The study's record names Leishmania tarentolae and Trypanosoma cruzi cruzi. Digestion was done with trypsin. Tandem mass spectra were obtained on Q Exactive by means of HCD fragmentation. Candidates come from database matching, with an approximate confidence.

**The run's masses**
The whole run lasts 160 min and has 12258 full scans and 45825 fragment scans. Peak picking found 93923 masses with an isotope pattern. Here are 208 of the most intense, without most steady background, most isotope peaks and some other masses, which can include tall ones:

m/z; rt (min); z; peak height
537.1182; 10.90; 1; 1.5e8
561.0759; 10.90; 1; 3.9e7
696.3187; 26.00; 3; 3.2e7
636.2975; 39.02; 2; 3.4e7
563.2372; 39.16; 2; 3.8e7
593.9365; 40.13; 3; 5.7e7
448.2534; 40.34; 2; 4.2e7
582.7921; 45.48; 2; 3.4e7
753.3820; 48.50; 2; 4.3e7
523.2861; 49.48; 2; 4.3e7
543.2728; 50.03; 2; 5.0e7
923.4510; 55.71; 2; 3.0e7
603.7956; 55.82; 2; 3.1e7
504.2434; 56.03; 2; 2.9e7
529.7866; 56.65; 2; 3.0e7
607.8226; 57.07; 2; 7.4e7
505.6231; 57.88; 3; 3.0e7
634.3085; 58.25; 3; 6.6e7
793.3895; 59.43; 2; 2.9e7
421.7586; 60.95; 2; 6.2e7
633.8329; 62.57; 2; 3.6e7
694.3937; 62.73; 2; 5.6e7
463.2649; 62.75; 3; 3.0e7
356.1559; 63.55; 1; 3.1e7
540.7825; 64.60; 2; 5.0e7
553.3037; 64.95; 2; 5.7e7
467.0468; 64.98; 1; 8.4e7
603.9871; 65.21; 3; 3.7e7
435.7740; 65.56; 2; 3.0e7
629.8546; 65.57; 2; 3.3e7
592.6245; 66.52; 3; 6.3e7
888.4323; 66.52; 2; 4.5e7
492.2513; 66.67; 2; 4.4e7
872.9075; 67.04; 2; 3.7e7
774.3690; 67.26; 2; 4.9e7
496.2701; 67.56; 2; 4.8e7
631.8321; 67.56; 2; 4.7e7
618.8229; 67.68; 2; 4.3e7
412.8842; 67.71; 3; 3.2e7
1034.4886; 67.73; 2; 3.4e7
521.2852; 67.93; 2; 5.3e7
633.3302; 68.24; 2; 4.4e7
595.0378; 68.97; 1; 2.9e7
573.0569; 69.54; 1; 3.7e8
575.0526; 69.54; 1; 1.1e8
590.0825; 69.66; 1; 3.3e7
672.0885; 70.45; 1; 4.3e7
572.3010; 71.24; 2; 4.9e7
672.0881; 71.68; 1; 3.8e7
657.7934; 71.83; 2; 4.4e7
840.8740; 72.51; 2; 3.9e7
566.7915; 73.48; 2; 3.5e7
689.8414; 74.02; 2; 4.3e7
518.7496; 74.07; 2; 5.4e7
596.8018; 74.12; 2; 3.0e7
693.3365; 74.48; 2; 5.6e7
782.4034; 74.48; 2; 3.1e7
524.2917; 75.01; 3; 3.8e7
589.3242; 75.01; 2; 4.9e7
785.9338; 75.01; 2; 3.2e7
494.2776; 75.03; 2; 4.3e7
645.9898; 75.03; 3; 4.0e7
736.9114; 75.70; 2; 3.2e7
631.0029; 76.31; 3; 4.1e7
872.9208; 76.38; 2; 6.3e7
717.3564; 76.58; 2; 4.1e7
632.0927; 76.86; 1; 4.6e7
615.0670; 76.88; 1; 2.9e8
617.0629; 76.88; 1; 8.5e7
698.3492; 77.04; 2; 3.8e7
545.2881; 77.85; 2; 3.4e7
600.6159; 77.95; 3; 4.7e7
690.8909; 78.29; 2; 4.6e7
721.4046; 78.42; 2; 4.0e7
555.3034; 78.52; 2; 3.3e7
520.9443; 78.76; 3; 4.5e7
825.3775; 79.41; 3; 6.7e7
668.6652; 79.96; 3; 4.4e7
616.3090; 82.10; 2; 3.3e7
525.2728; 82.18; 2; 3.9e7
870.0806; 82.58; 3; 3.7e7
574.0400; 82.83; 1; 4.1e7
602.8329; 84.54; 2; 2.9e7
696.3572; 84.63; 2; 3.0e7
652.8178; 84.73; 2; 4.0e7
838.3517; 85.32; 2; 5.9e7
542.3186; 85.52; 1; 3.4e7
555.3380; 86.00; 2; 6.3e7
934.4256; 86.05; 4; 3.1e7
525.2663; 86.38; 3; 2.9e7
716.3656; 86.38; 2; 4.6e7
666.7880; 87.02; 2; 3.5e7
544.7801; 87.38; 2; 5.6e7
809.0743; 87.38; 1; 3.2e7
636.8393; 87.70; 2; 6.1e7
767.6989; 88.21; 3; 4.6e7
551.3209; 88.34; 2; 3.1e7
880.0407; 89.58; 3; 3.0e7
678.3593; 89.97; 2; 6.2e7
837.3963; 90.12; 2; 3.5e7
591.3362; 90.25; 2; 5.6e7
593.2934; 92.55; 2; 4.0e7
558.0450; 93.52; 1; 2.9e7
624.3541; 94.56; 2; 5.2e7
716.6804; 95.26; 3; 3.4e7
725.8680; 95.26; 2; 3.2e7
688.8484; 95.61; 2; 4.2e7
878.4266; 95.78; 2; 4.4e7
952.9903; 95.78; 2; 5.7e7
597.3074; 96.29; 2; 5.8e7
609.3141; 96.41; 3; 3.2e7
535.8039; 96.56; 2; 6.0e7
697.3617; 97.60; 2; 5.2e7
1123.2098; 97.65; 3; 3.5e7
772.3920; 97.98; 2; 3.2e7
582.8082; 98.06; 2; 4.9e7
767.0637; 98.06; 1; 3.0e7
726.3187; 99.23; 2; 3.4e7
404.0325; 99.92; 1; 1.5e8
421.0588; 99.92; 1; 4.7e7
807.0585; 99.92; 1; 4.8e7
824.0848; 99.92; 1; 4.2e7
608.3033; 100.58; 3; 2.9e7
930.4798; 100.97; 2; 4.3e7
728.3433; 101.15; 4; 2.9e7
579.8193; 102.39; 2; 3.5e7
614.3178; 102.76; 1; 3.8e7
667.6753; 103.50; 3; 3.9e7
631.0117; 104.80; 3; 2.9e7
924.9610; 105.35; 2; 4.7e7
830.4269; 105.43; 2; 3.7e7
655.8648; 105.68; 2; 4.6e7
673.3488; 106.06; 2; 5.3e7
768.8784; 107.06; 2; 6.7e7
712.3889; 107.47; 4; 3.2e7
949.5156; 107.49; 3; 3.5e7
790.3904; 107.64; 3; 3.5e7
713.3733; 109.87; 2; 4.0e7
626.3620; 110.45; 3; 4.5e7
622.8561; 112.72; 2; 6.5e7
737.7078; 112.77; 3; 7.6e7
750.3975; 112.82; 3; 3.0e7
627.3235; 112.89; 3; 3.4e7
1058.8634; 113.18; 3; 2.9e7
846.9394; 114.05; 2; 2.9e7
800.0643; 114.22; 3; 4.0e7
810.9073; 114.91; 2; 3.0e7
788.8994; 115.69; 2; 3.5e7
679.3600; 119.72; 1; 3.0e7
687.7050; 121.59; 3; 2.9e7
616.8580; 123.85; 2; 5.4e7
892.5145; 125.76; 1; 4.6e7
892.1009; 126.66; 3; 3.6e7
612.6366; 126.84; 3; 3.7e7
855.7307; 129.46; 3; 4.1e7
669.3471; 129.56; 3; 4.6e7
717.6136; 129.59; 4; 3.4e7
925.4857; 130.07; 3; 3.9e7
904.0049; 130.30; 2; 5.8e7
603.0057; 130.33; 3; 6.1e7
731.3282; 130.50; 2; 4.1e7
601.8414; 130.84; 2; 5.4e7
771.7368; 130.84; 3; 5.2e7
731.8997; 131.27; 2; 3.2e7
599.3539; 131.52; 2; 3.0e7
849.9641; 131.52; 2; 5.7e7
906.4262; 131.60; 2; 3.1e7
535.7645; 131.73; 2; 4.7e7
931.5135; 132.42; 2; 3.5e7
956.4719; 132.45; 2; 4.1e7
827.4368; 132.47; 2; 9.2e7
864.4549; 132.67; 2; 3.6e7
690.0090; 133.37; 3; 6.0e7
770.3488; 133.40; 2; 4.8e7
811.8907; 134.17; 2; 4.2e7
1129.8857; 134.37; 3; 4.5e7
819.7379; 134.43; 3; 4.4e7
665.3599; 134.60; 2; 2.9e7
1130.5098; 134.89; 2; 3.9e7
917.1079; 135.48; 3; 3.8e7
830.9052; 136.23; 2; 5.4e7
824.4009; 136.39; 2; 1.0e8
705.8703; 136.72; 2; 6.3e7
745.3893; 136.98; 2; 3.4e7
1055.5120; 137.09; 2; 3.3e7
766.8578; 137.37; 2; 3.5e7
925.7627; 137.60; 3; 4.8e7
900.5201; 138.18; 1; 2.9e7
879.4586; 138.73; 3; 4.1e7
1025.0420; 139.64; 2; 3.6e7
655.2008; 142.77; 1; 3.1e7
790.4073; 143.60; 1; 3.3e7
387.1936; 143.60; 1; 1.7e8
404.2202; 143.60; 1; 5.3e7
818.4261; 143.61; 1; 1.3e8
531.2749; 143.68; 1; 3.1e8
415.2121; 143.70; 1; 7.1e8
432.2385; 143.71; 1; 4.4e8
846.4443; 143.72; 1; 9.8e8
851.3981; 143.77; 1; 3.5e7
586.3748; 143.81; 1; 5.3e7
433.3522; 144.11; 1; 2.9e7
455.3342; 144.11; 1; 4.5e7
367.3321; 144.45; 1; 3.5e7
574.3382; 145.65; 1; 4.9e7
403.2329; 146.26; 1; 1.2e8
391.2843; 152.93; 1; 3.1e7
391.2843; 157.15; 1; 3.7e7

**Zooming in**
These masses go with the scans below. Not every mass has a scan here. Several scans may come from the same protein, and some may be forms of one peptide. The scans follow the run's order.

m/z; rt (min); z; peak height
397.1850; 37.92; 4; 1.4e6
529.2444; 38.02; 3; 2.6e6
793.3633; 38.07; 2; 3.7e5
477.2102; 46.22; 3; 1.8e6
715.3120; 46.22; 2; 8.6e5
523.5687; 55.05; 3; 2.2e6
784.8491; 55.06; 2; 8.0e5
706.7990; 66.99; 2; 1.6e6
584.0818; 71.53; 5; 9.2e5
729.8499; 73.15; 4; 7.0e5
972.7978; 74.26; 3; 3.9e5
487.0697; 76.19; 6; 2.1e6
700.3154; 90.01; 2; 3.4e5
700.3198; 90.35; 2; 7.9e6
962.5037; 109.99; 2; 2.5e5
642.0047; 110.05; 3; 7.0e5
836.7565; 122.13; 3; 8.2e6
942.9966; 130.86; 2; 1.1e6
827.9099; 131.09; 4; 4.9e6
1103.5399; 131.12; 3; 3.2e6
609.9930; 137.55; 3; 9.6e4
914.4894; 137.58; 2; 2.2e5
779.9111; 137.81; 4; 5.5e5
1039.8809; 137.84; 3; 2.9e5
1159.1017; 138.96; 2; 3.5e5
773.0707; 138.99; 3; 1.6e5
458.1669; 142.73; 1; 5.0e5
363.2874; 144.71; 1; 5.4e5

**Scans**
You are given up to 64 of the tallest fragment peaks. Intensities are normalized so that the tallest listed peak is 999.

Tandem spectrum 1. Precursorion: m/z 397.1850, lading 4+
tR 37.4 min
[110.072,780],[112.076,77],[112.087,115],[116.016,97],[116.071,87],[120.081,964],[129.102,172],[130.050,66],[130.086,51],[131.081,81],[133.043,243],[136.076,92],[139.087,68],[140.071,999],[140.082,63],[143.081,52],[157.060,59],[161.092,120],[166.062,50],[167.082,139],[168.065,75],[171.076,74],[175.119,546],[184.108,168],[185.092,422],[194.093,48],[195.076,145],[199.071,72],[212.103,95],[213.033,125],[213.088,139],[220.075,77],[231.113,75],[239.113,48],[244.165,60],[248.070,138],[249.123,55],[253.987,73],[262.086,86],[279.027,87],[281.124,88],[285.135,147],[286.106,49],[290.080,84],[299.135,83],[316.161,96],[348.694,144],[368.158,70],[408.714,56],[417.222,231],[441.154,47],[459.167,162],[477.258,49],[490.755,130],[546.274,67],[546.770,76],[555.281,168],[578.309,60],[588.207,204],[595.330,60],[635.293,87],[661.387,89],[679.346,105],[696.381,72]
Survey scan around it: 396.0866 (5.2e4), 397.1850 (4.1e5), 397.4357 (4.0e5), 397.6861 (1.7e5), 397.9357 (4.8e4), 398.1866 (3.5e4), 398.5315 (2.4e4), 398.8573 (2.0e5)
Marked peaks:
immonium H 110.072
immonium R-NH3 112.087
immonium F 120.081
immonium C(cam) 133.043
immonium Y 136.076
y1+ 175.119
b2-H2O+ 212.103
b2-NH3+ 213.088
SC[Carbamidomethyl]-CO internal 220.075
HT internal 239.113
SC[Carbamidomethyl] internal 248.070
C[Carbamidomethyl]E-CO internal 262.086
FH internal 285.135
C[Carbamidomethyl]E internal 290.080
b3-H2O+ 299.135
y5++ 348.694
y6-NH3++ 408.714
y6++ 417.222
b4-H2O+ 459.167
y3-NH3+ 477.258
y7++ 490.755
y8-H2O++ 546.274
y8-NH3++ 546.770
y8++ 555.281
y4-NH3+ 578.309
b5-H2O+ 588.207
y4+ 595.330
y9++ 635.293
y5-NH3+ 679.346
y5+ 696.381
Peptide matches:
* QTSC[Carbamidomethyl]EFHTTYRR (0.99)

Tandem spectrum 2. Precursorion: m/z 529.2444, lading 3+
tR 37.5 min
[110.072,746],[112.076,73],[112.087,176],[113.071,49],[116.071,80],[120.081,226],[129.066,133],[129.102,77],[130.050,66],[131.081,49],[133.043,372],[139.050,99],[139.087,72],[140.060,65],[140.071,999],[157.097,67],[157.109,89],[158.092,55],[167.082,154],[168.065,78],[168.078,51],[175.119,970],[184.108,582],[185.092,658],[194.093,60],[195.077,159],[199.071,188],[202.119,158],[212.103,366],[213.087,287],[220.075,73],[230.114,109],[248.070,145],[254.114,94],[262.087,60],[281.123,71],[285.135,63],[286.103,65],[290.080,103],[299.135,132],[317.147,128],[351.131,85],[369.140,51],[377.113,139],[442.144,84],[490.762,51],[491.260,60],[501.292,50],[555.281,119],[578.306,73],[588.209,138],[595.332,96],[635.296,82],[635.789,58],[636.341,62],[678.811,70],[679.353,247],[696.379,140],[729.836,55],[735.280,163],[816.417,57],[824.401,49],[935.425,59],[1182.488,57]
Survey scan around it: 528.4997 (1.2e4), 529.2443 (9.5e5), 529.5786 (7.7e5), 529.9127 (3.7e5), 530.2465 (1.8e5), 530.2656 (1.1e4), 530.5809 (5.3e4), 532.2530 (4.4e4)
Same neutral mass as scan 1, in a different charge state and at about the same time. Shared peaks include scan 1's y1+, y4+, y5+, y7++, y8++ and y9++.
Marked peaks:
immonium H 110.072
immonium R-NH3 112.087
immonium F 120.081
immonium C(cam) 133.043
y1-H2O+ 157.109
y1-NH3+ 158.092
y1+ 175.119
a2+ 202.119
b2-H2O+ 212.103
b2-NH3+ 213.087
SC[Carbamidomethyl]-CO internal 220.075
b2+ 230.114
SC[Carbamidomethyl] internal 248.070
C[Carbamidomethyl]E-CO internal 262.087
FH internal 285.135
C[Carbamidomethyl]E internal 290.080
b3-H2O+ 299.135
b3+ 317.147
SC[Carbamidomethyl]E internal 377.113
y7++ 490.762
y7++ isotope 491.260
y8++ 555.281
y4-NH3+ 578.306
b5-H2O+ 588.209
y4+ 595.332
y9++ 635.296
y10++ 678.811
y5-NH3+ 679.353
y5+ 696.379
b6-H2O+ 735.280
y6-NH3+ 816.417
Peptide matches:
* QTSC[Carbamidomethyl]EFHTTYRR (0.99)

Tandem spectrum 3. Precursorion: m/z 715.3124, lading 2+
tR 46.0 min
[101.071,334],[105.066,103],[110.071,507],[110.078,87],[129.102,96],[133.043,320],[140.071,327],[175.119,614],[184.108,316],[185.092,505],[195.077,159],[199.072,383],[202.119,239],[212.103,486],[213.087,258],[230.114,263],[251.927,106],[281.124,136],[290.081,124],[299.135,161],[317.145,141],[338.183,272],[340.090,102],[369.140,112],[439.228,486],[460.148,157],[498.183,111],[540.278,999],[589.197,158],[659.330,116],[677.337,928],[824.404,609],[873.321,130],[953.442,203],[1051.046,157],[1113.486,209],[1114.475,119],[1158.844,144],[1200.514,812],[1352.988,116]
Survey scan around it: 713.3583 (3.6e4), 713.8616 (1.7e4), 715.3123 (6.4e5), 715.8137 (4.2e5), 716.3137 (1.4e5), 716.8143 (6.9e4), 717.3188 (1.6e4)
Against scan 1, the neutral mass is about 156.10 Da lighter. Shared peaks include that scan's y1+. Shifted by that mass: that scan's y4+ to 439.228 (y3+ here), y5+ to 540.278 (y4+ here).
Marked peaks:
a1+ 101.071
immonium H 110.071
immonium C(cam) 133.043
y1+ 175.119
a2+ 202.119
b2-H2O+ 212.103
b2-NH3+ 213.087
b2+ 230.114
C[Carbamidomethyl]E internal 290.081
b3-H2O+ 299.135
b3+ 317.145
y2+ 338.183
y3+ 439.228
b4-NH3+ 460.148
y4+ 540.278
b5-NH3+ 589.197
y5-H2O+ 659.330
y5+ 677.337
y6+ 824.404
b7-NH3+ 873.321
y7+ 953.442
y8+ 1113.486
y9+ 1200.514
Peptide matches:
* QTSC[Carbamidomethyl]EFHTTYR (0.99)

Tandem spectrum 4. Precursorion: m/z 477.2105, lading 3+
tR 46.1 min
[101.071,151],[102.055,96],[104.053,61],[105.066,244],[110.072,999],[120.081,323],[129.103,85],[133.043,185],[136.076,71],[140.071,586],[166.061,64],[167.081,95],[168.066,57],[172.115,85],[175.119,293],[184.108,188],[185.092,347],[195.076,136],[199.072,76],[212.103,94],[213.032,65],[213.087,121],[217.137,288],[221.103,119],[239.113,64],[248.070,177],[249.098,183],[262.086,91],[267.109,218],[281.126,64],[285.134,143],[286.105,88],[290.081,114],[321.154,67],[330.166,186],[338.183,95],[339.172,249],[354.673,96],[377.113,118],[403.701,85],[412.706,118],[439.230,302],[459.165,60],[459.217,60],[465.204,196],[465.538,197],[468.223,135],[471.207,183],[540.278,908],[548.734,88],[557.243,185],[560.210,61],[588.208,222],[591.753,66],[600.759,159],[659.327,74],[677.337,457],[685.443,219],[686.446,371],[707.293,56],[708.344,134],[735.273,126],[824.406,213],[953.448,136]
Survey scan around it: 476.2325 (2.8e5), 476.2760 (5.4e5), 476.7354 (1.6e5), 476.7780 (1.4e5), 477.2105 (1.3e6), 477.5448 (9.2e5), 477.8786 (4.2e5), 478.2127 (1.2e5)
Same neutral mass as scan 3, at another charge and at about the same time. Recurring here: that scan's y1+, y2+, y3+, y4+, y5+, y6+ and y7+.
Marked peaks:
a1+ 101.071
immonium E 102.055
immonium H 110.072
immonium F 120.081
immonium C(cam) 133.043
immonium Y 136.076
y1+ 175.119
b2-H2O+ 212.103
b2-NH3+ 213.087
HT-H2O internal 221.103
HT internal 239.113
SC[Carbamidomethyl] internal 248.070
C[Carbamidomethyl]E-CO internal 262.086
FH internal 285.134
C[Carbamidomethyl]E internal 290.081
y2-NH3+ 321.154
y5-H2O++ 330.166
y2+ 338.183
y5++ 339.172
SC[Carbamidomethyl]E internal 377.113
y6-H2O++ 403.701
y6++ 412.706
y3+ 439.230
b4-H2O+ 459.165
y7-H2O++ 468.223
precursor-H2O+++ 471.207
y4+ 540.278
y8-NH3++ 548.734
y8++ 557.243
b5-H2O+ 588.208
y9-H2O++ 591.753
y9++ 600.759
y5-H2O+ 659.327
y5+ 677.337
b6-H2O+ 735.273
y6+ 824.406
y7+ 953.448
Peptide matches:
* QTSC[Carbamidomethyl]EFHTTYR (0.99)

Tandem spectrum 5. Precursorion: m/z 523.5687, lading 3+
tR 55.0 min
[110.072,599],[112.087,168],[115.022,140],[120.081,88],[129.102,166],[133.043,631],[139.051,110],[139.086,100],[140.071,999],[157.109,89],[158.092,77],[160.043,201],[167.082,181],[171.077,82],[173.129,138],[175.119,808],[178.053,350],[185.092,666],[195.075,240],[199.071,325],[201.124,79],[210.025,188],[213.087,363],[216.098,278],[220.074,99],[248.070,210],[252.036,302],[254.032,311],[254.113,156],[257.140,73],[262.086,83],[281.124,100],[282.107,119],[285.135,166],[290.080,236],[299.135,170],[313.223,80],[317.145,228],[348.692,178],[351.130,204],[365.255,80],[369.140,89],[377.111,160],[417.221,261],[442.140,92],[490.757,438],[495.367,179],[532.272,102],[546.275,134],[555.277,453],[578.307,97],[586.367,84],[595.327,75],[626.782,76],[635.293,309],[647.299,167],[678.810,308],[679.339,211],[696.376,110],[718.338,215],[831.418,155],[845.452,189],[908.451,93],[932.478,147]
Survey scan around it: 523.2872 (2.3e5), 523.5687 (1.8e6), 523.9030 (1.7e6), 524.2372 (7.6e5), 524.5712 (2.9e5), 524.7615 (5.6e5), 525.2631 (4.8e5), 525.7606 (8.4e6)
Against scan 1, the neutral mass is about 17.03 Da lighter. Recurring here: that scan's y1+, y4+, y5+, y5++, y6++, y7++, y8++ and y9++.
Marked peaks:
immonium H 110.072
immonium R-NH3 112.087
immonium F 120.081
immonium C(cam) 133.043
y1-H2O+ 157.109
y1-NH3+ 158.092
y1+ 175.119
a2+ 185.092
b2-H2O+ 195.075
b2+ 213.087
SC[Carbamidomethyl]-CO internal 220.074
SC[Carbamidomethyl] internal 248.070
FH-CO internal 257.140
C[Carbamidomethyl]E-CO internal 262.086
b3-H2O+ 282.107
FH internal 285.135
C[Carbamidomethyl]E internal 290.080
y5++ 348.692
SC[Carbamidomethyl]E internal 377.111
y6++ 417.221
b4-H2O+ 442.140
y7++ 490.757
y8-H2O++ 546.275
y8++ 555.277
y4-NH3+ 578.307
y4+ 595.327
y9-NH3++ 626.782
y9++ 635.293
y10++ 678.810
y5+ 696.376
Peptide matches:
* [Gln->pyro-Glu]-QTSC[Carbamidomethyl]EFHTTYRR (0.99)
Looks chimeric with: TNLADVEER/2 at m/z 523.76, with b2+ 216.098, y4+ 532.272, y5+ 647.299, y6+ 718.338, y7+ 831.418

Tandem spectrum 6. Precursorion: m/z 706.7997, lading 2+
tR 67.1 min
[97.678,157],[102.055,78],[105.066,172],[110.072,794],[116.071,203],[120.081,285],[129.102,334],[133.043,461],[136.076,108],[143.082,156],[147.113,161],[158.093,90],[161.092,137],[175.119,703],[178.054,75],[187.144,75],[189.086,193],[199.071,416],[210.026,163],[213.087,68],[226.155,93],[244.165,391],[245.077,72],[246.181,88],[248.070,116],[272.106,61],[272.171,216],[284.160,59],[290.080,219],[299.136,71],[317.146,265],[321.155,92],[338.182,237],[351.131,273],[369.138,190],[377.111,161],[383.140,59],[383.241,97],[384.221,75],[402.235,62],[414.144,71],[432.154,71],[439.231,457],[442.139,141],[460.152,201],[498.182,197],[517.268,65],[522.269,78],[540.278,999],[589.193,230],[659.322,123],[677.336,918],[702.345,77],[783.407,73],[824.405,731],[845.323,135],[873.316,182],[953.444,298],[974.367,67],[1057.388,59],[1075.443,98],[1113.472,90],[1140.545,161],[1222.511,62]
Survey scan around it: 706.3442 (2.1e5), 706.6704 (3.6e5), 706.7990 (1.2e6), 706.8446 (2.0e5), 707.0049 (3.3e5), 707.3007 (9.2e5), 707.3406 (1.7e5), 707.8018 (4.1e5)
Against scan 4, this peptide measures about 17.02 Da lighter. The peaks in common include scan 4's y1+, y2+, y3+, y4+, y5+, y6+ and y7+.
Marked peaks:
immonium E 102.055
immonium H 110.072
immonium F 120.081
immonium C(cam) 133.043
immonium Y 136.076
y1-NH3+ 158.093
TS-CO internal 161.092
y1+ 175.119
TS internal 189.086
b2+ 213.087
SC[Carbamidomethyl] internal 248.070
C[Carbamidomethyl]E internal 290.080
y2-NH3+ 321.155
y2+ 338.182
SC[Carbamidomethyl]E internal 377.111
a4+ 432.154
y3+ 439.231
b4-H2O+ 442.139
b4+ 460.152
y4-H2O+ 522.269
y4+ 540.278
b5+ 589.193
y5-H2O+ 659.322
y5+ 677.336
y6+ 824.405
a7+ 845.323
b7+ 873.316
y7+ 953.444
b8+ 974.367
y8+ 1113.472
Peptide matches:
* [Gln->pyro-Glu]-QTSC[Carbamidomethyl]EFHTTYR (0.99)

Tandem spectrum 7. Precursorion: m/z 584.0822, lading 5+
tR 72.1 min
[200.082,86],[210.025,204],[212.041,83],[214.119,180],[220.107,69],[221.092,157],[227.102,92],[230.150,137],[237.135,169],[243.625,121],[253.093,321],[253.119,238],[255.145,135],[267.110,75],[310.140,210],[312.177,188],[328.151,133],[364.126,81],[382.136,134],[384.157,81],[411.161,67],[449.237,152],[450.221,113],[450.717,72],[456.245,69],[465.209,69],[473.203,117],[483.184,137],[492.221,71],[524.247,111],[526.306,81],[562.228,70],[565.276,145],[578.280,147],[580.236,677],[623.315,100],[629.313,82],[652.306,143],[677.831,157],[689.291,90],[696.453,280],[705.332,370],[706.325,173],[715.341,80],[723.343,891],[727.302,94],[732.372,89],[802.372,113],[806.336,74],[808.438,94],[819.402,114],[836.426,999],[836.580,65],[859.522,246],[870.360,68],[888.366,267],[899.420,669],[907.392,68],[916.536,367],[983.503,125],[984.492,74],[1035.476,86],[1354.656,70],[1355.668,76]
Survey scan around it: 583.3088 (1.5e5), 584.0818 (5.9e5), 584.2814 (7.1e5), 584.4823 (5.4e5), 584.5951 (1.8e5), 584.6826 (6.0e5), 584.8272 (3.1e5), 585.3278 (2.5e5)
Marked peaks:
b2+ 214.119
PE internal 227.102
TK internal 230.150
VH internal 237.135
HD internal 253.093
EH internal 267.110
PTE-H2O internal 310.140
y2+ 312.177
PTE internal 328.151
EHD-H2O internal 364.126
EHD internal 382.136
HDSA internal 411.161
y3+ 449.237
y7++ 450.221
PETK internal 456.245
PTEH internal 465.209
TEHD internal 483.184
b5+ 565.276
y4+ 578.280
PTEHD internal 580.236
y10++ 629.313
b6+ 652.306
y11++ 677.831
b7-H2O+ 705.332
b7-NH3+ 706.325
y5+ 715.341
b7+ 723.343
y6+ 802.372
b8-NH3+ 819.402
b8+ 836.426
y7+ 899.420
b9+ 983.503
y11+ 1354.656
y11+ isotope 1355.668
Peptide matches:
* NVVHDSALFPTEHDPETKPSHEHHR (0.99)

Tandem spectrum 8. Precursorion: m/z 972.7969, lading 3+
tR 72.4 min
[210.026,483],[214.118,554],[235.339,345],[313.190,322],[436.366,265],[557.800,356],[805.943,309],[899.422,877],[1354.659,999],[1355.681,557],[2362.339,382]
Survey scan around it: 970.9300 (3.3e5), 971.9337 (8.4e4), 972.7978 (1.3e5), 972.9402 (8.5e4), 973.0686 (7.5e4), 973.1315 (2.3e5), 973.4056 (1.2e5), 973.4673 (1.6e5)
Same neutral mass as scan 7, in a different charge state and at about the same time. The peaks in common include that scan's b2+, y7+ and y11+.
Marked peaks:
b2+ 214.118
b3+ 313.190
y7+ 899.422
y11+ 1354.659
Peptide matches:
* NVVHDSALFPTEHDPETKPSHEHHR (0.60)

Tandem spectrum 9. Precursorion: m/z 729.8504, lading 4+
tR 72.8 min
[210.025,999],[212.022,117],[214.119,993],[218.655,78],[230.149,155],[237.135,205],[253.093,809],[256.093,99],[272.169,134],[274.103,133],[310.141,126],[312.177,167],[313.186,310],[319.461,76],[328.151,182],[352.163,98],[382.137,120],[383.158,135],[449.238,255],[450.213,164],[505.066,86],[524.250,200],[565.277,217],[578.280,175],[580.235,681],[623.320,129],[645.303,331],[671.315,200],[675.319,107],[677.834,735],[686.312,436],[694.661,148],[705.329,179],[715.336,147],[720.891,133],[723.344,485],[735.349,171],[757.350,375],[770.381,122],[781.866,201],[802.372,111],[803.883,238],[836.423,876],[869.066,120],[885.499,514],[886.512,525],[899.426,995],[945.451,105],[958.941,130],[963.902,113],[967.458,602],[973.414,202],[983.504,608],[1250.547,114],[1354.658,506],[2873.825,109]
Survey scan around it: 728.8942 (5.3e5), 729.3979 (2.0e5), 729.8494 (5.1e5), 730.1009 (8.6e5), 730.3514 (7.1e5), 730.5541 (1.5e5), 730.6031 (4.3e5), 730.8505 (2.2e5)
Same neutral mass as scan 7, at another charge. Recurring here: scan 7's y3+, y4+, y5+, y6+, y7+, y7++, y11+ and y11++.
Marked peaks:
b2+ 214.119
TK internal 230.149
VH internal 237.135
HD internal 253.093
DSA-H2O internal 256.093
DSA internal 274.103
PTE-H2O internal 310.141
y2+ 312.177
b3+ 313.186
PTE internal 328.151
VHD internal 352.163
EHD internal 382.137
y3+ 449.238
y7++ 450.213
b5+ 565.277
y4+ 578.280
PTEHD internal 580.235
y16+++ 645.303
y11++ 677.834
b7-H2O+ 705.329
y5+ 715.336
b7+ 723.344
y12++ 735.349
b14++ 781.866
y6+ 802.372
y13++ 803.883
b8+ 836.423
b23+++ 869.066
y7+ 899.426
b17++ 945.451
y16-NH3++ 958.941
y16++ 967.458
b9+ 983.504
y11+ 1354.658
Peptide matches:
* NVVHDSALFPTEHDPETKPSHEHHR (0.99)

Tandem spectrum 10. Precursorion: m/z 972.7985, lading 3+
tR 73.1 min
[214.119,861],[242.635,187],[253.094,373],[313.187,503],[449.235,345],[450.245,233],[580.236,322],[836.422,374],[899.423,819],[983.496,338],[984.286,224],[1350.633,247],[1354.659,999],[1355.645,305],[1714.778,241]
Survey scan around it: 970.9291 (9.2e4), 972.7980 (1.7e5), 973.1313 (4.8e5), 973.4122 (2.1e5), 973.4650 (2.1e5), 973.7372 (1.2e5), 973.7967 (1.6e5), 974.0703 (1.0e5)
Same neutral mass as scan 7, in a different charge state. The peaks in common include that scan's b2+, b8+, b9+, y3+, y7+ and y11+.
Marked peaks:
b2+ 214.119
HD internal 253.094
b3+ 313.187
y3+ 449.235
b4+ 450.245
PTEHD internal 580.236
b8+ 836.422
y7+ 899.423
b9+ 983.496
y11+ 1354.659
Peptide matches:
* NVVHDSALFPTEHDPETKPSHEHHR (0.90)

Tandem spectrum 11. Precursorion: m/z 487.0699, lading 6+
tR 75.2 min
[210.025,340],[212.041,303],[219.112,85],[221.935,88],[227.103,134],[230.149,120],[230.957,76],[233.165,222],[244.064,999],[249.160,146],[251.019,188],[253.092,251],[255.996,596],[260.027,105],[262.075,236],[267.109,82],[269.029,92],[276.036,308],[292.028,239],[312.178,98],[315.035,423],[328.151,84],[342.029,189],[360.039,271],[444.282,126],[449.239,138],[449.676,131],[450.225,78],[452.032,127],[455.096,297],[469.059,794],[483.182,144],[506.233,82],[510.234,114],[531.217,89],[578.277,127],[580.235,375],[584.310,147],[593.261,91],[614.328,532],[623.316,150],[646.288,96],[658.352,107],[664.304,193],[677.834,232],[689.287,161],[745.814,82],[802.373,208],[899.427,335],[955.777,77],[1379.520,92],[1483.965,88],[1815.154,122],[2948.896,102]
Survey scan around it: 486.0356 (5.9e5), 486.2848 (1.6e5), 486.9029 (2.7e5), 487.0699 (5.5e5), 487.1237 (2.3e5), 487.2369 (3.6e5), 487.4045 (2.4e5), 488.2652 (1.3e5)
Marked peaks:
y2+ 312.178
y3+ 449.239
y4+ 578.277
y11++ 677.834
y6+ 802.373
y7+ 899.427
Peptide matches:
* NVVHDSALFPTEHDPETKPSHEHHR with an M+1 precursor (0.90)

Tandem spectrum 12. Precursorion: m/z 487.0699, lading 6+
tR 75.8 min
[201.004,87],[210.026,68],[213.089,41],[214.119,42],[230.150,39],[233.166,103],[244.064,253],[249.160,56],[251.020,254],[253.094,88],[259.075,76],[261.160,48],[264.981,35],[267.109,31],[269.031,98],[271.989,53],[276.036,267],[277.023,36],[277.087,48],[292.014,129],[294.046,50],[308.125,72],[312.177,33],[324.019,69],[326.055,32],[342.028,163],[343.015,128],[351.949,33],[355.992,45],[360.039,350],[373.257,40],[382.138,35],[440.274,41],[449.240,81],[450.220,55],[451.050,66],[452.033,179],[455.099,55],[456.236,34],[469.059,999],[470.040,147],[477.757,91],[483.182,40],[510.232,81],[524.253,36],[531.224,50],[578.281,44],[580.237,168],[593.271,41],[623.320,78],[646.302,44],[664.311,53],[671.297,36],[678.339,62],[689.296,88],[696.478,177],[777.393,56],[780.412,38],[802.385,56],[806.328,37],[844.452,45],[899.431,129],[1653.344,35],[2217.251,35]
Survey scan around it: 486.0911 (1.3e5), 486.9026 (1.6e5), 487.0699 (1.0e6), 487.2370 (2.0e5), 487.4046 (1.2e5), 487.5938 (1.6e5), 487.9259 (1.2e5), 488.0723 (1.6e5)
Marked peaks:
b2+ 214.119
y2+ 312.177
y3+ 449.240
y7++ 450.220
y4+ 578.281
y6+ 802.385
y7+ 899.431
Peptide matches:
* NVVHDSALFPTEHDPETKPSHEHHR with an M+1 precursor (0.90)

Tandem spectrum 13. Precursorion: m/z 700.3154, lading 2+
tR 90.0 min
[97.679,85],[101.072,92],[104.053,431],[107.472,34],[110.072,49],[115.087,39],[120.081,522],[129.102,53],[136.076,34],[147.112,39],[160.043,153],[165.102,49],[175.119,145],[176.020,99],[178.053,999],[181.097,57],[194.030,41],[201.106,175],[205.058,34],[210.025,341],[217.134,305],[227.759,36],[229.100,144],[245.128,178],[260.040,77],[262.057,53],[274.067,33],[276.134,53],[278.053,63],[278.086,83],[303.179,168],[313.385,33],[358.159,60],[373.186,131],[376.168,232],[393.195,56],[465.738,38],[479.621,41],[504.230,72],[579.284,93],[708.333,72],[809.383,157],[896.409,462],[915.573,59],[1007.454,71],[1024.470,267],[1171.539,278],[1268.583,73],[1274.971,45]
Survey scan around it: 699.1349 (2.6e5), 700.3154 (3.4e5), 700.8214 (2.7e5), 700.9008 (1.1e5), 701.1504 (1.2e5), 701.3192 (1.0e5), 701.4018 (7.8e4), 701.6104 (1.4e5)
Marked peaks:
immonium Q 101.072
immonium M 104.053
immonium F 120.081
y1+ 175.119
a2+ 201.106
PF-CO internal 217.134
b2+ 229.100
PF internal 245.128
FQ internal 276.134
y2+ 303.179
b3-H2O+ 358.159
PFQ internal 373.186
b3+ 376.168
b4+ 504.230
y4+ 579.284
y5+ 708.333
y6+ 809.383
y7+ 896.409
y8-NH3+ 1007.454
y8+ 1024.470
y9+ 1171.539
y10+ 1268.583
Peptide matches:
* MPFQSTEFEQR (0.90)

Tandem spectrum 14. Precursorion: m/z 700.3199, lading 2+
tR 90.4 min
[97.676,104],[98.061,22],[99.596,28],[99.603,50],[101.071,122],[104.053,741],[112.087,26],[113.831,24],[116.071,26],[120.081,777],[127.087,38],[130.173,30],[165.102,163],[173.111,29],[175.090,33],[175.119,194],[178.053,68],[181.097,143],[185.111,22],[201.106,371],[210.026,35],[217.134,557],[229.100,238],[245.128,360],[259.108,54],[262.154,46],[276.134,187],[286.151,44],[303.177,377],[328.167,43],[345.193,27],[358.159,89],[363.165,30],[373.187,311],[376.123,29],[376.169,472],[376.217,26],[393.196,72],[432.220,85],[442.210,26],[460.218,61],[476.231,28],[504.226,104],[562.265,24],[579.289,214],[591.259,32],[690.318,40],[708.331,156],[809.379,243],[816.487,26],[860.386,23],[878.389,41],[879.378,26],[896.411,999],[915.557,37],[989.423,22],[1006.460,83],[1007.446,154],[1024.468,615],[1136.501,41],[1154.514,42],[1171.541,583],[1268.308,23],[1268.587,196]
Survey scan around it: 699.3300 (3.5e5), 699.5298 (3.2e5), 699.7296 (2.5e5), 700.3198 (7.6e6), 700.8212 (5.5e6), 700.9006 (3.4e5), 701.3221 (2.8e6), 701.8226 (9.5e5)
Same precursor as scan 13 and at about the same time. The peaks in common include scan 13's y2+, y4+, y5+, y6+, y7+, y8+, y9+ and y10+.
Marked peaks:
immonium Q 101.071
immonium M 104.053
immonium R-NH3 112.087
immonium F 120.081
y1+ 175.119
a2+ 201.106
PF-CO internal 217.134
b2+ 229.100
PF internal 245.128
FQ internal 276.134
y2-NH3+ 286.151
y2+ 303.177
b3-H2O+ 358.159
FQS internal 363.165
PFQ internal 373.187
b3+ 376.169
y3+ 432.220
PFQS internal 460.218
a4+ 476.231
b4+ 504.226
y4-NH3+ 562.265
y4+ 579.289
b5+ 591.259
y5-H2O+ 690.318
y5+ 708.331
y6+ 809.379
y7-NH3+ 879.378
y7+ 896.411
y8-H2O+ 1006.460
y8-NH3+ 1007.446
y8+ 1024.468
y9-NH3+ 1154.514
y9+ 1171.541
y10+ 1268.587
Peptide matches:
* MPFQSTEFEQR (0.99)

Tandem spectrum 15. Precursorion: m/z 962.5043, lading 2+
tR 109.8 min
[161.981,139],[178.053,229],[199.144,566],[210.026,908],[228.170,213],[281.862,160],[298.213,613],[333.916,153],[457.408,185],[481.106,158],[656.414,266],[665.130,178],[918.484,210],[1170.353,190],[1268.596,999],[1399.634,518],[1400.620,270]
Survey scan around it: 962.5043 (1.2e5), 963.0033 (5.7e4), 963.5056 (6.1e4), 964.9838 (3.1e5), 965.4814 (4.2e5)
Marked peaks:
b2+ 199.144
VK internal 228.170
b3+ 298.213
b6+ 656.414
y10+ 1268.596
y11+ 1399.634
Peptide matches:
* VVVVKMPFQSTEFEQR (0.90)

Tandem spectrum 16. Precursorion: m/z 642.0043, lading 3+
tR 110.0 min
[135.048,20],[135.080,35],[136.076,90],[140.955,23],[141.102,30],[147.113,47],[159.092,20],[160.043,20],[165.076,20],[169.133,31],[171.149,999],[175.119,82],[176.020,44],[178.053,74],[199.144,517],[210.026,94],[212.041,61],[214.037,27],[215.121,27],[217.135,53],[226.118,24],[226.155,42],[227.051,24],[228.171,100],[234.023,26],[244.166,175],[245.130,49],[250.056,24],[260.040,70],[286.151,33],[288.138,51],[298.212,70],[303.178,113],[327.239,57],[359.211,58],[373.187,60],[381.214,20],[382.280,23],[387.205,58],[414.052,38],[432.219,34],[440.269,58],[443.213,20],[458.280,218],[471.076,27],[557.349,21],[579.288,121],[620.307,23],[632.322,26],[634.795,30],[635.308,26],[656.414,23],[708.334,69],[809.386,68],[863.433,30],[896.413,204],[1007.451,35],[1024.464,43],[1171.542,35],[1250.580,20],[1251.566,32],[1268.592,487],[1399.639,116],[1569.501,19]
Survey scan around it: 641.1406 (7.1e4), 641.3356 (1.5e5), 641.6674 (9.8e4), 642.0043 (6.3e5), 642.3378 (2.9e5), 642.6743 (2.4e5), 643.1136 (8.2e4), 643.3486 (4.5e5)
Same neutral mass as scan 15, in a different charge state and at about the same time. The peaks in common include scan 15's b2+, b3+, b6+, y10+ and y11+.
Marked peaks:
a2+ 171.149
y1+ 175.119
b2+ 199.144
PF-CO internal 217.135
VK internal 228.171
PF internal 245.130
y2-NH3+ 286.151
b3+ 298.212
y2+ 303.178
VVK internal 327.239
VKM internal 359.211
PFQ internal 373.187
y3+ 432.219
VVKM internal 458.280
y4+ 579.288
y10++ 634.795
b6+ 656.414
y5+ 708.334
y6+ 809.386
y14++ 863.433
y7+ 896.413
y8-NH3+ 1007.451
y8+ 1024.464
y9+ 1171.542
y10-H2O+ 1250.580
y10-NH3+ 1251.566
y10+ 1268.592
y11+ 1399.639
Peptide matches:
* VVVVKMPFQSTEFEQR (0.99)

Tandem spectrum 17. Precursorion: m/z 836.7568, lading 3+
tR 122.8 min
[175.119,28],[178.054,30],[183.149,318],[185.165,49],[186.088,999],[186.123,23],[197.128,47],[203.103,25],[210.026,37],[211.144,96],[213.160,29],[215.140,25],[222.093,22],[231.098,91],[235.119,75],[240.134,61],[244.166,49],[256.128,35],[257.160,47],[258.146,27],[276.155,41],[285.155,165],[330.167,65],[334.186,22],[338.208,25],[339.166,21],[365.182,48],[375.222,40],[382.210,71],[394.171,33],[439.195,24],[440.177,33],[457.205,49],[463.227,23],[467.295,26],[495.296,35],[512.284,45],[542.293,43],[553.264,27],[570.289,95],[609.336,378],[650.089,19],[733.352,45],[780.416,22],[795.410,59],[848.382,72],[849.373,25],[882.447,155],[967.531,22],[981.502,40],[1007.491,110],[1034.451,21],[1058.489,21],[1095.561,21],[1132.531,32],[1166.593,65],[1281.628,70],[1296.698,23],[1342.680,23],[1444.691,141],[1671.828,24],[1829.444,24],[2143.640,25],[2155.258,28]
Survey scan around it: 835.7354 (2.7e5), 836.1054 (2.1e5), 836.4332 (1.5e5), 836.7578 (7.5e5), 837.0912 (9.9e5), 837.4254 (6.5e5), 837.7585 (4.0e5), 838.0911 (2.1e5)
Marked peaks:
PI-CO internal 183.149
b2+ 186.088
VP internal 197.128
PI internal 211.144
PH internal 235.119
PGT internal 256.128
a3+ 257.160
y2-H2O+ 258.146
y2+ 276.155
b3+ 285.155
PHV internal 334.186
b4-NH3+ 365.182
y3+ 375.222
b4+ 382.210
PGTSN internal 457.205
PHVE internal 463.227
a5+ 467.295
b5+ 495.296
y4+ 512.284
PGTSNI internal 570.289
y5+ 609.336
y6+ 795.410
y7+ 882.447
y8+ 981.502
y18++ 1007.491
y9+ 1095.561
y10+ 1166.593
y11+ 1281.628
b13+ 1342.680
y12+ 1444.691
y14+ 1671.828
Peptide matches:
* ANVPIPGTSNIYDANVSWPHVEK (0.99)

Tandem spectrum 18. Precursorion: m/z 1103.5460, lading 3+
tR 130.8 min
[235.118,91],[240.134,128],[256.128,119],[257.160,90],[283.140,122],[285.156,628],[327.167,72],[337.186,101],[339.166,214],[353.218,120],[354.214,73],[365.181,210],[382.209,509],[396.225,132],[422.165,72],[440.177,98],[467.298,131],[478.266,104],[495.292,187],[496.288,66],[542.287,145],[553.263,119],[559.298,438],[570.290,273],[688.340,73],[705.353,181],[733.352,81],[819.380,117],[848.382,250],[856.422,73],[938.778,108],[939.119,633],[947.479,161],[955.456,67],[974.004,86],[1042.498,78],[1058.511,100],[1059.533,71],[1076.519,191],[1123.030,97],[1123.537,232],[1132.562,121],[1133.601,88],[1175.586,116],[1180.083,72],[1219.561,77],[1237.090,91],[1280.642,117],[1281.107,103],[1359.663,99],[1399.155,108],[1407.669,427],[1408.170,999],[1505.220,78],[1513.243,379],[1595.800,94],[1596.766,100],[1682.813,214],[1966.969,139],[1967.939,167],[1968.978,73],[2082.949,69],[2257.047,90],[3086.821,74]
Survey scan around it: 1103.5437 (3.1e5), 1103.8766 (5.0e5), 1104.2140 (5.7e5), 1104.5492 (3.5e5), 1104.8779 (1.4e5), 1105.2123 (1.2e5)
Relative to scan 17, the neutral mass is about 800.37 Da heavier. Recurring here: scan 17's b3+, b4+ and b5+. Moved by the same mass, divided by the ion's charge: that scan's y2+ to 1076.519 (y8+ here), y3+ to 1175.586 (y9+ here), y7+ to 1682.813 (y13+ here), y10+ to 1966.969 (y16+ here), y18++ to 1407.669 (y24++ here).
Marked peaks:
PGT internal 256.128
a3+ 257.160
b3+ 285.156
a4+ 354.214
b4-NH3+ 365.181
b4+ 382.209
a5+ 467.298
b5-NH3+ 478.266
b5+ 495.292
y4+ 559.298
PGTSNI internal 570.290
y5+ 688.340
y11++ 705.353
y6+ 819.380
y7+ 947.479
y8-H2O+ 1058.511
y8+ 1076.519
y18++ 1123.030
y18++ isotope 1123.537
y9+ 1175.586
y24-NH3++ 1399.155
y24++ 1407.669
y24++ isotope 1408.170
y13+ 1682.813
y16+ 1966.969
Peptide matches:
* ANVPIPGTSNIYDANVSWPHVEKMEPWTR (0.99)

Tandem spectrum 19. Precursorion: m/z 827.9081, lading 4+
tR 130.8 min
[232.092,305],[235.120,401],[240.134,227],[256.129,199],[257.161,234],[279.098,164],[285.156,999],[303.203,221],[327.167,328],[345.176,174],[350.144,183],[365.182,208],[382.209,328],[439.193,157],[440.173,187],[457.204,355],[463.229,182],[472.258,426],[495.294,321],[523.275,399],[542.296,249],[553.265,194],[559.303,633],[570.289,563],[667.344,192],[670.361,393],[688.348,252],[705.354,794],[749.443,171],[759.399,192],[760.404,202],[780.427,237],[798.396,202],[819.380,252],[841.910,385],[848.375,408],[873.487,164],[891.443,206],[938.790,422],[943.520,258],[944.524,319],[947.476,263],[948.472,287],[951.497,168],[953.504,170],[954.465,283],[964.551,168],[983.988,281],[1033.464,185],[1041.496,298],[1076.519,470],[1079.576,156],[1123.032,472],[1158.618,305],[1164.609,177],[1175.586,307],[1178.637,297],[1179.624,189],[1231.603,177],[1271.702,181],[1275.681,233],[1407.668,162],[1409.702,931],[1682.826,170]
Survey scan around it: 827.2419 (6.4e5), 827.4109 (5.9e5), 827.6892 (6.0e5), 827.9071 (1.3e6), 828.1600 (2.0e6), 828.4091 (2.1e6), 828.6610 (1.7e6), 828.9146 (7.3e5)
Same neutral mass as scan 18, at another charge and at about the same time. The peaks in common include scan 18's y6+, y7+, y8+, y9+, y11++, y13+, y18++ and y24++.
Marked peaks:
PH internal 235.120
PGT internal 256.129
a3+ 257.161
YD internal 279.098
b3+ 285.156
b4-NH3+ 365.182
b4+ 382.209
PGTSN internal 457.204
PHVE internal 463.229
b5+ 495.294
y4+ 559.303
PGTSNI internal 570.289
y5+ 688.348
y11++ 705.354
y12++ 798.396
y6+ 819.380
y13++ 841.910
y14++ 891.443
y24+++ 938.790
y7+ 947.476
y15++ 948.472
b10+ 951.497
y16++ 983.988
y17++ 1041.496
y8+ 1076.519
y18++ 1123.032
y9+ 1175.586
y24++ 1407.668
y11+ 1409.702
y13+ 1682.826
Peptide matches:
* ANVPIPGTSNIYDANVSWPHVEKMEPWTR (0.99)
Looks chimeric with: LAESLMTLEGYPDNTVLLPGHGR/3 at m/z 828.43, with y5+ 523.275, y7+ 749.443, y11+ 1178.637, y12+ 1275.681

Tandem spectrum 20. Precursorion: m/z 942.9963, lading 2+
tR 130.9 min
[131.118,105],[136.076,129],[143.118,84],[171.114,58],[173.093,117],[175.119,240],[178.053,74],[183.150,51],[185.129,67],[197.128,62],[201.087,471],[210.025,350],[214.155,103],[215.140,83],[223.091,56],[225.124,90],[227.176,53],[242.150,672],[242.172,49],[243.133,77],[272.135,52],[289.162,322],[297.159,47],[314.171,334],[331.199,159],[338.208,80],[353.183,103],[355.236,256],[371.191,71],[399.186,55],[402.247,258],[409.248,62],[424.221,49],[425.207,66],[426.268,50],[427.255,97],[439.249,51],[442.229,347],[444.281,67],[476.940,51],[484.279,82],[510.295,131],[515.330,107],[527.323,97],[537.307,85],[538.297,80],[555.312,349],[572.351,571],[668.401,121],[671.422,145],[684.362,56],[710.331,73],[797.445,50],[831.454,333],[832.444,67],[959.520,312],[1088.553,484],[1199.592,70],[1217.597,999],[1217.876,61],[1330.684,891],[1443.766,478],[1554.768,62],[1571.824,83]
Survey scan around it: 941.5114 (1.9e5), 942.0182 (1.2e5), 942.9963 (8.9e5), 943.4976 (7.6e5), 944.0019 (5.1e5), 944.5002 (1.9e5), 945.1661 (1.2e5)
Marked peaks:
GL-CO internal 143.118
GL internal 171.114
a2+ 173.093
y1+ 175.119
b2+ 201.087
LQ-CO internal 214.155
EL-CO internal 215.140
EL-H2O internal 225.124
LL internal 227.176
LQ internal 242.150
EL internal 243.133
y2-NH3+ 272.135
y2+ 289.162
b3+ 314.171
ELQ-H2O internal 353.183
LQL internal 355.236
ELQ internal 371.191
y3+ 402.247
b4-H2O+ 424.221
b4-NH3+ 425.207
b4+ 442.229
ELQL internal 484.279
y4+ 515.330
a5+ 527.323
b5-H2O+ 537.307
b5+ 555.312
y5+ 572.351
b6+ 668.401
y6+ 671.422
b7+ 797.445
y7+ 831.454
y8+ 959.520
y9+ 1088.553
y10-H2O+ 1199.592
y10+ 1217.597
y11+ 1330.684
y12+ 1443.766
y13+ 1571.824
Peptide matches:
* AELQLLEEQC[Carbamidomethyl]VGLINR (0.99)

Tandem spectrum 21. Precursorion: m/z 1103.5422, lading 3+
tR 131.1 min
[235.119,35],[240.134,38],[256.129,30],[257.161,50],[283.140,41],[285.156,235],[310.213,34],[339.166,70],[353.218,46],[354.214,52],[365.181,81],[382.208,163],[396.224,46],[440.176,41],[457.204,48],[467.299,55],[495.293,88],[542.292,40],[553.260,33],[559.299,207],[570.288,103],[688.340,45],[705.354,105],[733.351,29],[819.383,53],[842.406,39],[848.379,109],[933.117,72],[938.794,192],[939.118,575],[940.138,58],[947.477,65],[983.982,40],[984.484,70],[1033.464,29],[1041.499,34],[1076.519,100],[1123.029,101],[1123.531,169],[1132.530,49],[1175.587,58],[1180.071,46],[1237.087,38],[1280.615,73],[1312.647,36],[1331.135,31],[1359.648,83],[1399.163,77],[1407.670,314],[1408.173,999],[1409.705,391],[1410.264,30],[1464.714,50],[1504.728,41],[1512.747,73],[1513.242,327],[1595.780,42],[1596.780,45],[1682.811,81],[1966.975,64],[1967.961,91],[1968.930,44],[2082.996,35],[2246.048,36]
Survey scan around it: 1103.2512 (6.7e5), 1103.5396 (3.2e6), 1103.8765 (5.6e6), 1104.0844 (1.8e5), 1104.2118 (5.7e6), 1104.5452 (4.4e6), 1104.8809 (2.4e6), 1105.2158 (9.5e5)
The same neutral mass as scan 19, in a different charge state and at about the same time. Recurring here: that scan's y9+, y11+, y11++, y13+, y16++, y17++, y18++ and y24++.
Marked peaks:
PGT internal 256.129
a3+ 257.161
b3+ 285.156
VPI internal 310.213
a4+ 354.214
b4-NH3+ 365.181
b4+ 382.208
PGTSN internal 457.204
a5+ 467.299
b5+ 495.293
y4+ 559.299
PGTSNI internal 570.288
y5+ 688.340
y11++ 705.354
y6+ 819.383
y7+ 947.477
y16++ 983.982
y16++ isotope 984.484
y17++ 1041.499
y8+ 1076.519
y18++ 1123.029
y18++ isotope 1123.531
y9+ 1175.587
y10+ 1312.647
y24-NH3++ 1399.163
y24++ 1407.670
y24++ isotope 1408.173
y11+ 1409.705
y26++ 1512.747
y12+ 1595.780
y12+ isotope 1596.780
y13+ 1682.811
y16+ 1966.975
Peptide matches:
* ANVPIPGTSNIYDANVSWPHVEKMEPWTR (0.99)

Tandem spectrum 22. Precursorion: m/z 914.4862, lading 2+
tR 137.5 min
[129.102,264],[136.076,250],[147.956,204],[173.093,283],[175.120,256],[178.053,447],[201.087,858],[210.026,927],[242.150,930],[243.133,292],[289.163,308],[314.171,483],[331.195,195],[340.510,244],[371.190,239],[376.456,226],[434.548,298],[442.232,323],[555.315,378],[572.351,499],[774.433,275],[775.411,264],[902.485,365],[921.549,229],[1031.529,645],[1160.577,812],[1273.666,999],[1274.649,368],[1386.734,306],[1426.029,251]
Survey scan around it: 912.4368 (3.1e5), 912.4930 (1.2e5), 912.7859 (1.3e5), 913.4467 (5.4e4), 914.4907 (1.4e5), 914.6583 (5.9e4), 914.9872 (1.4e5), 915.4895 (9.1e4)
Relative to scan 20, the neutral mass is about 57.02 Da lighter. The peaks in common include that scan's b2+, b3+, b4+, b5+, y1+, y2+ and y5+. Shifted by that mass: that scan's y7+ to 774.433, y8+ to 902.485, y9+ to 1031.529, y10+ to 1160.577, y11+ to 1273.666.
Marked peaks:
a2+ 173.093
y1+ 175.120
b2+ 201.087
LQ internal 242.150
EL internal 243.133
y2+ 289.163
b3+ 314.171
b4+ 442.232
b5+ 555.315
y5+ 572.351
y7+ 774.433
y8+ 902.485
y9+ 1031.529
y10+ 1160.577
y11+ 1273.666
y12+ 1386.734
Peptide matches:
* AELQLLEEQCVGLINR (0.99)

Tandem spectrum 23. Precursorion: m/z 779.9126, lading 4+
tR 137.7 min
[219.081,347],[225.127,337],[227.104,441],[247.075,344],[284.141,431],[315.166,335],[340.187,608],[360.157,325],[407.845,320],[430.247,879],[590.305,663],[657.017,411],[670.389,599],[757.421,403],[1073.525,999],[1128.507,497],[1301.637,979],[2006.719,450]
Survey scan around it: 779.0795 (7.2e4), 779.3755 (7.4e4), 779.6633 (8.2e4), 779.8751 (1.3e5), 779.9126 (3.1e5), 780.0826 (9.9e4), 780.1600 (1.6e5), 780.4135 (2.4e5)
Marked peaks:
PEL internal 340.187
KGPF internal 430.247
y6+ 590.305
b6+ 670.389
b7+ 757.421
b11+ 1073.525
b13+ 1301.637
Peptide matches:
* ARLESLSSGGDIDPELVAAFNAALKGPFGGR with an M+1 precursor (0.60)

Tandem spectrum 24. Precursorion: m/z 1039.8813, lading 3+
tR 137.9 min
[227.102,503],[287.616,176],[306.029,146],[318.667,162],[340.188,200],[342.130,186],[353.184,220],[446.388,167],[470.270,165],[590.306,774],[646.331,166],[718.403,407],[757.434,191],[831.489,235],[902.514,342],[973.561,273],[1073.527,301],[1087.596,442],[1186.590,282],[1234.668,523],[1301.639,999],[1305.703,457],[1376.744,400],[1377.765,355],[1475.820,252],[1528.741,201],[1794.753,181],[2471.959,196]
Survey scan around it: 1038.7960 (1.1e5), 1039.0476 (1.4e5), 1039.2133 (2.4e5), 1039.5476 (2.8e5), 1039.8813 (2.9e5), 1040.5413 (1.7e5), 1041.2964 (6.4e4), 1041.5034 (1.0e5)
Marked peaks:
PE internal 227.102
PEL internal 340.188
DPE internal 342.130
b4+ 470.270
y6+ 590.306
y7+ 718.403
b7+ 757.434
y8+ 831.489
y9+ 902.514
y10+ 973.561
b11+ 1073.527
y11+ 1087.596
b12+ 1186.590
y12+ 1234.668
b13+ 1301.639
y13+ 1305.703
y14+ 1376.744
y15+ 1475.820
Peptide matches:
* ARLESLSSGGDIDPELVAAFNAALKGPFGGR with an M+2 precursor (0.99)

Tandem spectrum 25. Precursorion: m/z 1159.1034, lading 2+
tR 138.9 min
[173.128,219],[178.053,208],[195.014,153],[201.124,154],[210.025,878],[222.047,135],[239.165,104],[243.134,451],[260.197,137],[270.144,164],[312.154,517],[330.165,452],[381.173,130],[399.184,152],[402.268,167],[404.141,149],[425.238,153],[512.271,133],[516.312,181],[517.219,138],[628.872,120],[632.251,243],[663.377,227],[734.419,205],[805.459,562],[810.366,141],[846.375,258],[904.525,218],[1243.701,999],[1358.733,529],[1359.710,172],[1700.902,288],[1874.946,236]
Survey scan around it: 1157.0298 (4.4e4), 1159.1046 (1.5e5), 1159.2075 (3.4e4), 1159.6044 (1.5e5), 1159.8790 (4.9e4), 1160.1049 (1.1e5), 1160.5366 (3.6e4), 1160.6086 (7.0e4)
Marked peaks:
SL-CO internal 173.128
SL internal 201.124
b2+ 243.134
y2+ 260.197
b3-H2O+ 312.154
b3+ 330.165
y4+ 402.268
b4-H2O+ 425.238
b5-H2O+ 512.271
y5+ 516.312
y6+ 663.377
y7+ 734.419
y8+ 805.459
b9+ 846.375
y9+ 904.525
y12+ 1243.701
y13+ 1358.733
y17+ 1700.902
y19+ 1874.946
Peptide matches:
* LESLSSGGDIDPELVAAFNAALK (0.99)

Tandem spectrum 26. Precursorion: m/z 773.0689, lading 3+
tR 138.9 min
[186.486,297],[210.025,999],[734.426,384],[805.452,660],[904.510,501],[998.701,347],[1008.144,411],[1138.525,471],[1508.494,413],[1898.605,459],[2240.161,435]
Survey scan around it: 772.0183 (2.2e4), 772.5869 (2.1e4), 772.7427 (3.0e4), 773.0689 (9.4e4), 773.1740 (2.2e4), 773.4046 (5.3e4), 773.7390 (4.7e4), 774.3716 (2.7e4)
The same neutral mass as scan 25, at another charge and at about the same time. Shared peaks include scan 25's y7+, y8+ and y9+.
Marked peaks:
y7+ 734.426
y8+ 805.452
y9+ 904.510
Peptide matches:
* LESLSSGGDIDPELVAAFNAALK (0.60)

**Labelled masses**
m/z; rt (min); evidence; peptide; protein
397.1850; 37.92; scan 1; QTSC[Carbamidomethyl]EFHTTYRR; Uncharacterized protein (A0A640KW45)
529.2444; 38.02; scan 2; QTSC[Carbamidomethyl]EFHTTYRR; Uncharacterized protein (A0A640KW45)
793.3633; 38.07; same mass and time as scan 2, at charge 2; QTSC[Carbamidomethyl]EFHTTYRR; Uncharacterized protein (A0A640KW45)
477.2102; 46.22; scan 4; QTSC[Carbamidomethyl]EFHTTYR; Uncharacterized protein (A0A640KW45)
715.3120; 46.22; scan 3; QTSC[Carbamidomethyl]EFHTTYR; Uncharacterized protein (A0A640KW45)
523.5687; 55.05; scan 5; [Gln->pyro-Glu]-QTSC[Carbamidomethyl]EFHTTYRR; Uncharacterized protein (A0A640KW45)
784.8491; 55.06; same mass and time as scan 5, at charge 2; [Gln->pyro-Glu]-QTSC[Carbamidomethyl]EFHTTYRR; Uncharacterized protein (A0A640KW45)
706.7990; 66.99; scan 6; [Gln->pyro-Glu]-QTSC[Carbamidomethyl]EFHTTYR; Uncharacterized protein (A0A640KW45)
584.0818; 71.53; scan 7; NVVHDSALFPTEHDPETKPSHEHHR; Uncharacterized protein (A0A640KW45)
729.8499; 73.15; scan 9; NVVHDSALFPTEHDPETKPSHEHHR; Uncharacterized protein (A0A640KW45)
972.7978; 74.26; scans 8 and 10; NVVHDSALFPTEHDPETKPSHEHHR; Uncharacterized protein (A0A640KW45)
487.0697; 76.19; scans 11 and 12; NVVHDSALFPTEHDPETKPSHEHHR with an M+1 precursor; Uncharacterized protein (A0A640KW45)
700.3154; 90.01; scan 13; MPFQSTEFEQR; Uncharacterized protein (A0A640KW45)
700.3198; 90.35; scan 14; MPFQSTEFEQR; Uncharacterized protein (A0A640KW45)
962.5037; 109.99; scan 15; VVVVKMPFQSTEFEQR; Uncharacterized protein (A0A640KW45)
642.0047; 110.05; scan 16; VVVVKMPFQSTEFEQR; Uncharacterized protein (A0A640KW45)
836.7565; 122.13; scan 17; ANVPIPGTSNIYDANVSWPHVEK; Uncharacterized protein (A0A640KW45)
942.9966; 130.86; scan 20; AELQLLEEQC[Carbamidomethyl]VGLINR; Uncharacterized protein (A0A640KW45)
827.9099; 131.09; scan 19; ANVPIPGTSNIYDANVSWPHVEKMEPWTR; Uncharacterized protein (A0A640KW45)
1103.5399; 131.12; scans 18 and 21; ANVPIPGTSNIYDANVSWPHVEKMEPWTR; Uncharacterized protein (A0A640KW45)
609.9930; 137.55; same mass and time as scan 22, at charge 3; AELQLLEEQCVGLINR; Uncharacterized protein (A0A640KW45)
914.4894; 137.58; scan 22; AELQLLEEQCVGLINR; Uncharacterized protein (A0A640KW45)
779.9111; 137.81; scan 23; ARLESLSSGGDIDPELVAAFNAALKGPFGGR with an M+1 precursor (uncertain); Uncharacterized protein (A0A640KW45), if the peptide is right
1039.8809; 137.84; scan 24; ARLESLSSGGDIDPELVAAFNAALKGPFGGR with an M+2 precursor; Uncharacterized protein (A0A640KW45)
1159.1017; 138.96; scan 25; LESLSSGGDIDPELVAAFNAALK; Uncharacterized protein (A0A640KW45)
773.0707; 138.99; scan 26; LESLSSGGDIDPELVAAFNAALK (uncertain); Uncharacterized protein (A0A640KW45), if the peptide is right
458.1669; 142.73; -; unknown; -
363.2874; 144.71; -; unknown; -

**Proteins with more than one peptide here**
- Scans 1, 2, 3, 4, 5, 6, 7, 9, 10, 11, 12, 13, 14, 15, 16, 17, 18, 19, 20, 21, 22, 24 and 25: 10 peptides of Uncharacterized protein (LtaPh_3300100, A0A640KW45). These scans cover residues 284-314, 328-372, 403-418 and 429-465 of its 505 residues. Scans 8, 23 and 26 may belong here too.